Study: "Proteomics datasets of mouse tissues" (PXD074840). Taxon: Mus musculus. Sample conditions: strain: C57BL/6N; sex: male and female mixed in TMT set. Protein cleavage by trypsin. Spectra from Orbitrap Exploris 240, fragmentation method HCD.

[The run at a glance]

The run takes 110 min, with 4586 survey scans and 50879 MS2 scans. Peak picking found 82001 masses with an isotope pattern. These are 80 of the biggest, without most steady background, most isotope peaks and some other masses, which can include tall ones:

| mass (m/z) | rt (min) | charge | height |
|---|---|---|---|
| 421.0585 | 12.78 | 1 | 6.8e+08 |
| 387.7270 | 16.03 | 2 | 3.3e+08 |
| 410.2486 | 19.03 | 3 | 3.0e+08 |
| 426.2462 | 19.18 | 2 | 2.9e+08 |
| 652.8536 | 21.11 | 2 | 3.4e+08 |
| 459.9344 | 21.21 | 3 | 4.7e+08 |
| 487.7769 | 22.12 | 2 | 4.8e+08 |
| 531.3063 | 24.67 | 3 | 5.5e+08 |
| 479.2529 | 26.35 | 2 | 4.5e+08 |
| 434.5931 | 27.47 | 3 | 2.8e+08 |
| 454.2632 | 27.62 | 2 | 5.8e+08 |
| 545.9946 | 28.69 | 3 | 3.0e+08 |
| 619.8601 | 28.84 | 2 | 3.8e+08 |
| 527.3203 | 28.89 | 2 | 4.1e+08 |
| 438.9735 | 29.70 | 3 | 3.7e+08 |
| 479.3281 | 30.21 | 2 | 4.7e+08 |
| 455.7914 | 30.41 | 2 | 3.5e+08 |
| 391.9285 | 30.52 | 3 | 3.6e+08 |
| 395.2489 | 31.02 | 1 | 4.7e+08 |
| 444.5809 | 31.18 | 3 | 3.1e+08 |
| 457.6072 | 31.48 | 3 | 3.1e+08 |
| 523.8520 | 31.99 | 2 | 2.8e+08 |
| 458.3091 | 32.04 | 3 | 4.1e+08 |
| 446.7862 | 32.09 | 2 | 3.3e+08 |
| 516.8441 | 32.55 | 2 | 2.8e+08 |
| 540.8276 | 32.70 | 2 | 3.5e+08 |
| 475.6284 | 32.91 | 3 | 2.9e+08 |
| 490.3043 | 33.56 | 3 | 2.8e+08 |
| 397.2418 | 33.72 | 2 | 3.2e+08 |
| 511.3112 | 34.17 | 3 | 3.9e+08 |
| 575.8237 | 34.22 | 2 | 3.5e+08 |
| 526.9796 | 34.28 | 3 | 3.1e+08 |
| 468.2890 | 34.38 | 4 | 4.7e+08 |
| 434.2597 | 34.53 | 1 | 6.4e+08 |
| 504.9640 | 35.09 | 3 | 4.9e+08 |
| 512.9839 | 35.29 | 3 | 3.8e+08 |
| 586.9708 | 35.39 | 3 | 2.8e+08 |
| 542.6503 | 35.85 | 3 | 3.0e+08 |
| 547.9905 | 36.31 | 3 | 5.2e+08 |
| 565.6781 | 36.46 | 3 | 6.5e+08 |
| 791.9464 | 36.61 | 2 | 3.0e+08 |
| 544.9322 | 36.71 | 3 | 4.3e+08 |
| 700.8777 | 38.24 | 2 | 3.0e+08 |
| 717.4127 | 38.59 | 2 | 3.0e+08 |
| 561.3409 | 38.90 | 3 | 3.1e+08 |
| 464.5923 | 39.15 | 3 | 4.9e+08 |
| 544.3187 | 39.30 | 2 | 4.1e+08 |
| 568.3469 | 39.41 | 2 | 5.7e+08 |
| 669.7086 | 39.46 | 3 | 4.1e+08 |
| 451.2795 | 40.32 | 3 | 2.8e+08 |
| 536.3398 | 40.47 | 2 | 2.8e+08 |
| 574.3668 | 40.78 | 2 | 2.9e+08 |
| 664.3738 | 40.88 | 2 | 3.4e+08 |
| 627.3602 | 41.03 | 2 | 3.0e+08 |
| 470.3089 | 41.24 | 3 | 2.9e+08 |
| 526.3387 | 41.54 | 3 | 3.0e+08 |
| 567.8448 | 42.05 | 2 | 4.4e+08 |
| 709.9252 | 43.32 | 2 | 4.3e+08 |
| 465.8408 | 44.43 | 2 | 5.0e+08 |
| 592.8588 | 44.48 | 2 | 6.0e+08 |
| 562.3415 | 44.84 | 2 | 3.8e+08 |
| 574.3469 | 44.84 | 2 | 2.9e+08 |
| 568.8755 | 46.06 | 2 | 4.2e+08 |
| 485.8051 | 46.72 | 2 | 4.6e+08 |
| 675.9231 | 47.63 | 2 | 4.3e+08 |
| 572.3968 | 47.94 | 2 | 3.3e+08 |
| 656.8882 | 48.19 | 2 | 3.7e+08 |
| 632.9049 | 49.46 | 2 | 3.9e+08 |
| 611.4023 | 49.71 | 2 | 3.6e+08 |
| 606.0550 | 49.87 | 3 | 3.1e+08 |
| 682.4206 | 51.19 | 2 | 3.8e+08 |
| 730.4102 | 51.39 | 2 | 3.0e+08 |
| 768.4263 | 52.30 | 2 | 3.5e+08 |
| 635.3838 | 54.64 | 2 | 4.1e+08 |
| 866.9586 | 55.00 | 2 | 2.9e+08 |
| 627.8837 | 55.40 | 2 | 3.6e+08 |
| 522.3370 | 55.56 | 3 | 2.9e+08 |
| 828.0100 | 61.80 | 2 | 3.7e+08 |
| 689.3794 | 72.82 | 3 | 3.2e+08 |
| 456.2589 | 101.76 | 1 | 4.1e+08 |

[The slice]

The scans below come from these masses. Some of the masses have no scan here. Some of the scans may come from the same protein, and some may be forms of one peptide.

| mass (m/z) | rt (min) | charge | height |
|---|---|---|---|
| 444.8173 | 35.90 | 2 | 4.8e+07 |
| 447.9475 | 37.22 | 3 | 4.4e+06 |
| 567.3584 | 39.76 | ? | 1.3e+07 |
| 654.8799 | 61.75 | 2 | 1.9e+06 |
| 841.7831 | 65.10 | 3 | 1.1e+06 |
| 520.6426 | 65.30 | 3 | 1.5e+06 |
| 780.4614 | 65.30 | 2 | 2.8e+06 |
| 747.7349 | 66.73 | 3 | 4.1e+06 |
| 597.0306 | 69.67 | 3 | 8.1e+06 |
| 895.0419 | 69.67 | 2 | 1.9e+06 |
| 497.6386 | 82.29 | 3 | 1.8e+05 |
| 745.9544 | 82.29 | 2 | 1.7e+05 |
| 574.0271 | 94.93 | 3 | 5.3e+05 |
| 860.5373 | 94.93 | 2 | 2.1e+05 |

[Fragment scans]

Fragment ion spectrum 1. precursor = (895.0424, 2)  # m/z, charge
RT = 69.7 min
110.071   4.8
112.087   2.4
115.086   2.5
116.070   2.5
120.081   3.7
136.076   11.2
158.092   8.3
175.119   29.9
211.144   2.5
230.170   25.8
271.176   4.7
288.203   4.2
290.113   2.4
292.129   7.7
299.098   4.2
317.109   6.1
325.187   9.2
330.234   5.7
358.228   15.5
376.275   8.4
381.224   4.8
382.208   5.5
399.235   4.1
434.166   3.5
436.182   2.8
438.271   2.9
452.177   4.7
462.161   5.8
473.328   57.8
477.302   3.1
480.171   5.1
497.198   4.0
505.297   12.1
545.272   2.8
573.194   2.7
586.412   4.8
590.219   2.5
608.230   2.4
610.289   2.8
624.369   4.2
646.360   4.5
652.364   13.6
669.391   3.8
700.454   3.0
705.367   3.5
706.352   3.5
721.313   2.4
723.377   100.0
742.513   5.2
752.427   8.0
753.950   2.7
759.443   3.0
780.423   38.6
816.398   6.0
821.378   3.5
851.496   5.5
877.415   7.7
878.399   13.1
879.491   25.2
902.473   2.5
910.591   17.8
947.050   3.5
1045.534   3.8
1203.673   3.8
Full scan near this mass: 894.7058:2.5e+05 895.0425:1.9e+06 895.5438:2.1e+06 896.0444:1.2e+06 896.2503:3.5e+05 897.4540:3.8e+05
Peak annotations:
m/z 376.275: y1 +K[+229.1629]
m/z 473.328: y2 +P
m/z 586.412: y3 +I
m/z 700.454: y4 +N
m/z 910.591: y6 +PL
m/z 358.228: b1 +[+229.1629]-Q
m/z 505.297: b2 +F
m/z 652.364: b3 +F
m/z 780.423: b4 +Q
m/z 879.491: b5 +V
m/z 1203.673: b8 +PLN
m/z 330.234: a1
m/z 477.302: a2
m/z 624.369: a3
m/z 752.427: a4
m/z 851.496: a5
m/z 325.187: QVP internal
m/z 438.271: QVPL internal
m/z 120.081: immonium F
m/z 230.170: intact tag
Sequence: [+229.1629]-QFFQVPLNIPK[+229.1629]
Certainty: secure
From: Glutathione S-transferase kappa 1 (Gstk1, Q9DCM2)

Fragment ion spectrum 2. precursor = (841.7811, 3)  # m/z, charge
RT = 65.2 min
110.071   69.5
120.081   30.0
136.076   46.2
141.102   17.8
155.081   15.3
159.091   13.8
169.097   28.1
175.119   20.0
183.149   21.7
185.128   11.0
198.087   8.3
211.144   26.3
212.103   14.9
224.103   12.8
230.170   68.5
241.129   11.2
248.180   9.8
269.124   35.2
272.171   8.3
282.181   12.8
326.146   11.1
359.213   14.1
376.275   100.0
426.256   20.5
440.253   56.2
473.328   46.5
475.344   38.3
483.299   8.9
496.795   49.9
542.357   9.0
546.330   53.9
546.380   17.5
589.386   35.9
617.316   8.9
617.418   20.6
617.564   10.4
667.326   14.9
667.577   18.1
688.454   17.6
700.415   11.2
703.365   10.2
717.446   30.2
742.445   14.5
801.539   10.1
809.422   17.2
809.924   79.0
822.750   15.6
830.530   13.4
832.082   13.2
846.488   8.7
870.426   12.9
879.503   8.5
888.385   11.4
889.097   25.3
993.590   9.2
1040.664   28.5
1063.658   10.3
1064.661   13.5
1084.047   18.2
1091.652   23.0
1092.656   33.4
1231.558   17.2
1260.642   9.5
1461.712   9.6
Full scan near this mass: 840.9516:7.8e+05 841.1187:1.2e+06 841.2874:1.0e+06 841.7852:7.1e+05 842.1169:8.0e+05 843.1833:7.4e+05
Peak annotations:
m/z 376.275: y1 +K[+229.1629]
m/z 475.344: y2 +V
m/z 546.380: y3 +A
m/z 617.418: y4 +A
m/z 688.454: y5 +A
m/z 801.539: y6 +L
m/z 888.385: b7
m/z 1231.558: b10 +ITE
m/z 136.076: immonium Y
m/z 159.091: immonium W
m/z 230.170: intact tag
Sequence: VWSRDEDITEYQSILAAAVK[+229.1629]
Certainty: probable
From: Glutathione S-transferase kappa 1 (Gstk1, Q9DCM2)

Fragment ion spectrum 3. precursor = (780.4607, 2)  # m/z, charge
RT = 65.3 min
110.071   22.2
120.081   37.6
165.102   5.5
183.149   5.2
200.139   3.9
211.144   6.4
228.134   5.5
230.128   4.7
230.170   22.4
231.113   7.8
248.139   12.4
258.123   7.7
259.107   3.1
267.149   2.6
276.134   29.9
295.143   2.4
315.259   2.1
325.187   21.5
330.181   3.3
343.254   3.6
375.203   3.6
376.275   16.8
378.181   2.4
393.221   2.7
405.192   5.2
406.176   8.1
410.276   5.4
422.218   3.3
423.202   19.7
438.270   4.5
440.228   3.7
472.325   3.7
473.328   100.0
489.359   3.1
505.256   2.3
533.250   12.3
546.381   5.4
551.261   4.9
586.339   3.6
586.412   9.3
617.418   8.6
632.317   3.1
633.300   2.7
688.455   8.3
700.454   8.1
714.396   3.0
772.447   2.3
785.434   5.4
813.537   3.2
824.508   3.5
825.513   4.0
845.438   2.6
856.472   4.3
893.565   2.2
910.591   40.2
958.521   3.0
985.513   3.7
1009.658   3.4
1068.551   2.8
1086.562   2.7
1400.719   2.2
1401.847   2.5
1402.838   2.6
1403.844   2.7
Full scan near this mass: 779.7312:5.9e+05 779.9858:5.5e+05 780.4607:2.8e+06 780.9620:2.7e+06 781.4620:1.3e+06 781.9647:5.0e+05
Relative to scan 1, this peptide measures about 229.16 Da lighter. The peaks in common include that scan's y1, y2, y3, y4 and y6. Shifted by that mass: scan 1's b2 to 276.134, b3 to 423.202, b4 to 551.261.
Peak annotations:
m/z 376.275: y1 +K[+229.1629]
m/z 473.328: y2 +P
m/z 586.412: y3 +I
m/z 700.454: y4 +N
m/z 813.537: y5 +L
m/z 910.591: y6 +P
m/z 1009.658: y7 +V
m/z 276.134: b2 +QF
m/z 423.202: b3 +F
m/z 551.261: b4 +Q
m/z 893.565: y6-17
m/z 258.123: b2-18
m/z 259.107: b2-17
m/z 405.192: b3-18
m/z 406.176: b3-17
m/z 533.250: b4-18
m/z 632.317: b5-18
m/z 633.300: b5-17
m/z 248.139: a2
m/z 183.149: PL-28 internal
m/z 200.139: QV-28 internal
m/z 211.144: PL internal
m/z 228.134: QV internal
m/z 267.149: FF-28 internal
m/z 295.143: FF internal
m/z 325.187: QVP internal
m/z 375.203: FQV internal
m/z 438.270: QVPL internal
m/z 120.081: immonium F
m/z 230.170: intact tag
Sequence: QFFQVPLNIPK[+229.1629]
Certainty: secure
From: Glutathione S-transferase kappa 1 (Gstk1, Q9DCM2)

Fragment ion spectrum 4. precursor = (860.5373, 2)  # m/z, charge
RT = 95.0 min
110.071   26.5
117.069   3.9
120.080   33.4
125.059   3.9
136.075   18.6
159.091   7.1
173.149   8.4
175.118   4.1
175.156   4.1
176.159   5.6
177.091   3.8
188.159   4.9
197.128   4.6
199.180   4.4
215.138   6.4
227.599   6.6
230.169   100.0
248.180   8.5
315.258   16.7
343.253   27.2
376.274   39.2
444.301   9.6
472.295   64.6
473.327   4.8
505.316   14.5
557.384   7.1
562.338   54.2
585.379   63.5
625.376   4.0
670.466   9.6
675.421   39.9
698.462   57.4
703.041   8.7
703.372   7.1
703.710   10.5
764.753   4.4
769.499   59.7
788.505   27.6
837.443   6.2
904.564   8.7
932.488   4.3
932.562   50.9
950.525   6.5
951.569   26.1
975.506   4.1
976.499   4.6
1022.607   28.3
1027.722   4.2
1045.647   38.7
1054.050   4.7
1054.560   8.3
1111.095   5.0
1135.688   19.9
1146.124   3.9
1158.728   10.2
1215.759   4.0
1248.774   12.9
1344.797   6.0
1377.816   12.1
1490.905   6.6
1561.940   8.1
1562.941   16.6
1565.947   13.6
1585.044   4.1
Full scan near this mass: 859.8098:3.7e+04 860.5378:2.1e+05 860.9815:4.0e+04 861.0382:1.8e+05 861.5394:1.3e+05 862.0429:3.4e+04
Peak annotations:
m/z 376.274: y1 +K[+229.1629]
m/z 505.316: y2 +E
m/z 562.338: y3 +G
m/z 675.421: y4 +L
m/z 788.505: y5 +L
m/z 951.569: y6 +Y
m/z 1022.607: y7 +A
m/z 1135.688: y8 +L
m/z 1248.774: y9 +L
m/z 1377.816: y10 +E
m/z 343.253: b1 +[+229.1629]-L
m/z 472.295: b2 +E
m/z 585.379: b3 +L
m/z 698.462: b4 +L
m/z 769.499: b5 +A
m/z 932.562: b6 +Y
m/z 1045.647: b7 +L
m/z 1158.728: b8 +L
m/z 1215.759: b9 +G
m/z 1344.797: b10 +E
m/z 315.258: a1
m/z 444.301: a2
m/z 557.384: a3
m/z 670.466: a4
m/z 904.564: a6
m/z 136.075: immonium Y
m/z 230.169: intact tag
Sequence: [+229.1629]-LELLAYLLGEK[+229.1629]
Certainty: secure
From: Glutathione S-transferase kappa 1 (Gstk1, Q9DCM2)

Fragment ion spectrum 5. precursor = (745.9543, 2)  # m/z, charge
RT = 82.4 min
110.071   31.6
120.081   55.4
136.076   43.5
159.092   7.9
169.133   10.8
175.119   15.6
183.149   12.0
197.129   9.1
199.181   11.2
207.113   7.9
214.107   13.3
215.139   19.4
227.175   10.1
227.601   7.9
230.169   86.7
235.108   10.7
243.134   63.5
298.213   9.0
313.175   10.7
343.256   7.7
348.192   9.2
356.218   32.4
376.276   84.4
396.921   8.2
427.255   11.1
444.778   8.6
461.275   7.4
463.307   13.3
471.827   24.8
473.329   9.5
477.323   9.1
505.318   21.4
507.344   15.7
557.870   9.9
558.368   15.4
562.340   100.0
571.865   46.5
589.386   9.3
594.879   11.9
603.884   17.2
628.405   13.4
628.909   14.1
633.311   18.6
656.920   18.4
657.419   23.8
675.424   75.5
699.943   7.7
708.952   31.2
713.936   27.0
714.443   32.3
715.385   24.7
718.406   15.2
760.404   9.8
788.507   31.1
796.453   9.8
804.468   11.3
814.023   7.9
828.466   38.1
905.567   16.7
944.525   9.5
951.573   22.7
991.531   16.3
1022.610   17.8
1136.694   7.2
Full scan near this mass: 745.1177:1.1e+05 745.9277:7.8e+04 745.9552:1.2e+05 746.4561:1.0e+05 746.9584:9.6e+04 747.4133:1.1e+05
Against scan 4, this peptide measures about 229.17 Da lighter. Recurring here: scan 4's y1, y2, y3, y4, y5, y6 and y7. Moved by the same mass: scan 4's b2 to 243.134, b3 to 356.218.
Peak annotations:
m/z 376.276: y1 +K[+229.1629]
m/z 505.318: y2 +E
m/z 562.340: y3 +G
m/z 675.424: y4 +L
m/z 788.507: y5 +L
m/z 951.573: y6 +Y
m/z 1022.610: y7 +A
m/z 243.134: b2 +LE
m/z 356.218: b3 +L
m/z 657.419: y4-18
m/z 215.139: a2
m/z 298.213: LLA internal
m/z 348.192: LAY internal
m/z 427.255: ELLA internal
m/z 461.275: LLAY internal
m/z 136.076: immonium Y
m/z 230.169: intact tag
Sequence: LELLAYLLGEK[+229.1629]
Certainty: secure
From: Glutathione S-transferase kappa 1 (Gstk1, Q9DCM2)

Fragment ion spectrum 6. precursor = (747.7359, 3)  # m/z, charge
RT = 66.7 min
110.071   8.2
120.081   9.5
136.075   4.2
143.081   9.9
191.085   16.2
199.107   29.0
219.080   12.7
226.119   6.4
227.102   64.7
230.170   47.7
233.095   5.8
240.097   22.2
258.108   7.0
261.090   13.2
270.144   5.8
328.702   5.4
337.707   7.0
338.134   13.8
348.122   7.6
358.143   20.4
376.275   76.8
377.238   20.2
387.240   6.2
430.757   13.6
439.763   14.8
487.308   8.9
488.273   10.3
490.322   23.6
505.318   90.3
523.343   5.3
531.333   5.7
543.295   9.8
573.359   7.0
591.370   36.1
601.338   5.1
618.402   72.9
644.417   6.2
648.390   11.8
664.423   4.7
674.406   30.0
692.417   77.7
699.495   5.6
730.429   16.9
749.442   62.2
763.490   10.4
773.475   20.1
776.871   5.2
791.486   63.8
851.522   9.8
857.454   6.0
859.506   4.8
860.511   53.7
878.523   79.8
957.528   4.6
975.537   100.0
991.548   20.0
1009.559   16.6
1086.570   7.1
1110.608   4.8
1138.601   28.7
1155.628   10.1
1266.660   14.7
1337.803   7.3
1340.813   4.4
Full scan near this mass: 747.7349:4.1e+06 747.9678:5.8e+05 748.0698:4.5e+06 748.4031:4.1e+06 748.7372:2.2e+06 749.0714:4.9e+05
Peak annotations:
m/z 376.275: y1 +K[+229.1629]
m/z 505.318: y2 +E
m/z 618.402: y3 +L
m/z 749.442: y4 +M
m/z 975.537: y6 +PE
m/z 488.273: y6^2
m/z 377.238: b1 +[+229.1629]-F
m/z 490.322: b2 +L
m/z 591.370: b3 +T
m/z 692.417: b4 +T
m/z 791.486: b5 +V
m/z 878.523: b6 +S
m/z 1009.559: b7 +M
m/z 1138.601: b8 +E
m/z 1266.660: b9 +Q
m/z 487.308: y2-18
m/z 957.528: y6-18
m/z 1086.570: y7-17
m/z 543.295: y7-18^2
m/z 573.359: b3-18
m/z 674.406: b4-18
m/z 773.475: b5-18
m/z 860.511: b6-18
m/z 991.548: b7-18
m/z 664.423: a4
m/z 763.490: a5
m/z 1110.608: a8
m/z 191.085: SM-28 internal
m/z 199.107: PE-28 internal
m/z 219.080: SM internal
m/z 226.119: QP internal
m/z 227.102: PE internal
m/z 233.095: ME-28 internal
m/z 240.097: EQ-18 internal
m/z 258.108: EQ internal
m/z 261.090: ME internal
m/z 348.122: SME internal
m/z 358.143: PEM internal
m/z 120.081: immonium F
m/z 230.170: intact tag
Sequence: [+229.1629]-FLTTVSMEQPEMLEK[+229.1629]
Certainty: secure
From: Glutathione S-transferase kappa 1 (Gstk1, Q9DCM2)

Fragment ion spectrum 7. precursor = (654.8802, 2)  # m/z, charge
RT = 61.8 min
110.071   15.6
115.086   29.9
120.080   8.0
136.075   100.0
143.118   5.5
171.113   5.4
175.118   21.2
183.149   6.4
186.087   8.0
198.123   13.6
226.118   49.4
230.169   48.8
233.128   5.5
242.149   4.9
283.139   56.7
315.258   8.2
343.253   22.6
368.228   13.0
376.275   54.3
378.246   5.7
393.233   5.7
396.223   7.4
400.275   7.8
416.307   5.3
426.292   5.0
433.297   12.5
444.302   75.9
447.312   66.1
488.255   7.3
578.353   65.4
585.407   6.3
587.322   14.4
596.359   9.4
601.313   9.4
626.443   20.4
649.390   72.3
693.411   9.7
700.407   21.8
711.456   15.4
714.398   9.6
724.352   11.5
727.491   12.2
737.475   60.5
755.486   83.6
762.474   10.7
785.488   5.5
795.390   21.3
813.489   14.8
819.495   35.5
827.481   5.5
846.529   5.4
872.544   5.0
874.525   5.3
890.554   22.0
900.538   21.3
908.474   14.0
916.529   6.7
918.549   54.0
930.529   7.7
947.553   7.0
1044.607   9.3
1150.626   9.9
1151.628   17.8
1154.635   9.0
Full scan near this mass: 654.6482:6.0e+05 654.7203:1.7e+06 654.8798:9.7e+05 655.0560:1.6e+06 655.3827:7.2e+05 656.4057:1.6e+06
Peak annotations:
m/z 175.118: y1 +R
m/z 585.407: y5
m/z 785.488: y7 +AE
m/z 916.529: y8 +M
m/z 393.233: b1 +[+229.1629]-Y
m/z 724.352: b4 +MAE
m/z 795.390: b5 +A
m/z 908.474: b6 +L
m/z 136.075: immonium Y
m/z 230.169: intact tag
Sequence: [+229.1629]-YMAEALLLR
Certainty: probable
From: Mitochondrial import receptor subunit TOM70 (Tomm70, Q9CZW5)

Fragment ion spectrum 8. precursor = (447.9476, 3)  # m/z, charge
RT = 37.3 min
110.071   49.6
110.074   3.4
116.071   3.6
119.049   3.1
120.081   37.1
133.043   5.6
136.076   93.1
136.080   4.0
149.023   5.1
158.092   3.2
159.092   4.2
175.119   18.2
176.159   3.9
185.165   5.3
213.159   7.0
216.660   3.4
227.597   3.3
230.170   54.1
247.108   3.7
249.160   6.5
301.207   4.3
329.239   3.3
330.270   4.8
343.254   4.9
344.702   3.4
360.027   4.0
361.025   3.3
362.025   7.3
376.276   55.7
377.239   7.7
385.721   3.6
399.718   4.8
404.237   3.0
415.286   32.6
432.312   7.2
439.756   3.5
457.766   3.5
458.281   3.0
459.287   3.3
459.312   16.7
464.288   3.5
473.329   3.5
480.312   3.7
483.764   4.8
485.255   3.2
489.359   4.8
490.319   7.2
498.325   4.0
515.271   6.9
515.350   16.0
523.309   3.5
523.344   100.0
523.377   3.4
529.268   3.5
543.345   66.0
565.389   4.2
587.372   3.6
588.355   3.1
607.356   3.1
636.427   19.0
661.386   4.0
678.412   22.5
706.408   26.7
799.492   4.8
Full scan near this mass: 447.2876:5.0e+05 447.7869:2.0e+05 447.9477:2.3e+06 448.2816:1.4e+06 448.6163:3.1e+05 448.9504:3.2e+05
Peak annotations:
m/z 376.276: y1 +K[+229.1629]
m/z 523.344: y2 +F
m/z 636.427: y3 +I
m/z 799.492: y4 +Y
m/z 415.286: b2 +K[+229.1629]G
m/z 543.345: b3 +Q
m/z 706.408: b4 +Y
m/z 344.702: b4-18^2
m/z 330.270: a1
m/z 515.350: a3
m/z 678.412: a4
m/z 120.081: immonium F
m/z 136.076: immonium Y
m/z 230.170: intact tag
Sequence: K[+229.1629]GQYIFK[+229.1629]
Certainty: favoured
From: Glutathione S-transferase kappa 1 (Gstk1, Q9DCM2), if the peptide is right

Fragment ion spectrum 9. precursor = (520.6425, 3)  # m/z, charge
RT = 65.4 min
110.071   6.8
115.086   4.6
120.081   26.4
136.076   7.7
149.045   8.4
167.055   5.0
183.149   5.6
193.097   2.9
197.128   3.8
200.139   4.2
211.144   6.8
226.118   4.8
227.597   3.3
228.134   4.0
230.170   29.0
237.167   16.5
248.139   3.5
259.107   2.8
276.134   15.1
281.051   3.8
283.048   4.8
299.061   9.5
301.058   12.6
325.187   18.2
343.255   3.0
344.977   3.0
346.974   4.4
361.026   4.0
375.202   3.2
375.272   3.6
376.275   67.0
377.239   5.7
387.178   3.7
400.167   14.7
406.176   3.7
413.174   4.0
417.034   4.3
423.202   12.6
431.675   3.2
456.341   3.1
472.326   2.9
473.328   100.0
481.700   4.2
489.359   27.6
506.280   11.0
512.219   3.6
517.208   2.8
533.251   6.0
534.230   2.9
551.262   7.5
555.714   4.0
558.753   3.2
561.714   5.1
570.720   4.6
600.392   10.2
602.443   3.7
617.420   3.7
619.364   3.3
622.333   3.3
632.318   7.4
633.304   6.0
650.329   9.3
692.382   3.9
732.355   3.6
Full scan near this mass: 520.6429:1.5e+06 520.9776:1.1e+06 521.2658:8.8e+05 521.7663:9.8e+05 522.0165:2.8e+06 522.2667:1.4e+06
The same neutral mass as scan 3, in a different charge state and at about the same time. Shared peaks include that scan's b2, b3, b4, y1 and y2.
Peak annotations:
m/z 376.275: y1 +K[+229.1629]
m/z 473.328: y2 +P
m/z 237.167: y2^2
m/z 276.134: b2 +QF
m/z 423.202: b3 +F
m/z 551.262: b4 +Q
m/z 650.329: b5 +V
m/z 259.107: b2-17
m/z 406.176: b3-17
m/z 533.251: b4-18
m/z 534.230: b4-17
m/z 632.318: b5-18
m/z 633.304: b5-17
m/z 248.139: a2
m/z 622.333: a5
m/z 183.149: PL-28 internal
m/z 197.128: VP internal
m/z 200.139: QV-28 internal
m/z 211.144: PL internal
m/z 228.134: QV internal
m/z 325.187: QVP internal
m/z 375.202: FQV internal
m/z 120.081: immonium F
m/z 230.170: intact tag
Sequence: QFFQVPLNIPK[+229.1629]
Certainty: secure
From: Glutathione S-transferase kappa 1 (Gstk1, Q9DCM2)

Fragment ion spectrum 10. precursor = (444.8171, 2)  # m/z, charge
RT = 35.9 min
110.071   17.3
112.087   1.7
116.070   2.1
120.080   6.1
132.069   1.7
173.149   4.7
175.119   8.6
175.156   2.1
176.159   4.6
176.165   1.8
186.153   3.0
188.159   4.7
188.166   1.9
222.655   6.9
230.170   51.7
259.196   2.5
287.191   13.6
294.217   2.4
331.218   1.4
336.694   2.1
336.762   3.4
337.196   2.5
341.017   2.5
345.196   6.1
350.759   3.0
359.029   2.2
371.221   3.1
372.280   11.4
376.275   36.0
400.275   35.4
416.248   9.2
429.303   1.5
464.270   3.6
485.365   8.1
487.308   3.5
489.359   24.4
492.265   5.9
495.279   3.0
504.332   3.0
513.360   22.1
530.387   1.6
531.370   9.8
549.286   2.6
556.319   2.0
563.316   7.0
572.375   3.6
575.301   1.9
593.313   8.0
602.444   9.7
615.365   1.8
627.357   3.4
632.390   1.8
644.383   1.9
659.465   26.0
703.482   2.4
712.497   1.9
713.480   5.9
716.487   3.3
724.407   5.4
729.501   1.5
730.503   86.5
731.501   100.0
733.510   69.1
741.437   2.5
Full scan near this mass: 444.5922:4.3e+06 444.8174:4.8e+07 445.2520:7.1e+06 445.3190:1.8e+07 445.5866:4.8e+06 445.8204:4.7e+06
Peak annotations: no ion series assigned
Sequence: unidentified

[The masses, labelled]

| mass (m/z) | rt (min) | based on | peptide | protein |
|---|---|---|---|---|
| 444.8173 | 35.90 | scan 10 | unassigned | - |
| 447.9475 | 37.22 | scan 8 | K[+229.1629]GQYIFK[+229.1629] (uncertain) | Gstk1, if the peptide is right |
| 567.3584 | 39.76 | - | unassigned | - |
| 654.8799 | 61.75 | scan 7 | [+229.1629]-YMAEALLLR | Tomm70 |
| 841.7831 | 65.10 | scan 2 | VWSRDEDITEYQSILAAAVK[+229.1629] | Gstk1 |
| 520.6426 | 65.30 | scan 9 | QFFQVPLNIPK[+229.1629] | Gstk1 |
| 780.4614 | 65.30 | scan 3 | QFFQVPLNIPK[+229.1629] | Gstk1 |
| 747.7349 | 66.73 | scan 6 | [+229.1629]-FLTTVSMEQPEMLEK[+229.1629] | Gstk1 |
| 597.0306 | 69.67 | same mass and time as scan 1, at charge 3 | [+229.1629]-QFFQVPLNIPK[+229.1629] | Gstk1 |
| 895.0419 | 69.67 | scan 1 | [+229.1629]-QFFQVPLNIPK[+229.1629] | Gstk1 |
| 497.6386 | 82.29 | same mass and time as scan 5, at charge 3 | LELLAYLLGEK[+229.1629] | Gstk1 |
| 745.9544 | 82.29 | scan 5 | LELLAYLLGEK[+229.1629] | Gstk1 |
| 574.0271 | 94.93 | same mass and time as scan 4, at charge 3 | [+229.1629]-LELLAYLLGEK[+229.1629] | Gstk1 |
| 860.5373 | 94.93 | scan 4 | [+229.1629]-LELLAYLLGEK[+229.1629] | Gstk1 |

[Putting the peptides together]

- Scans 1, 2, 3, 4, 5, 6 and 9: 4 peptides of Glutathione S-transferase kappa 1 (Gstk1, Q9DCM2). These scans cover residues 75-85, 102-116, 125-144 and 203-213 of its 226 residues. Scan 8 may belong here too.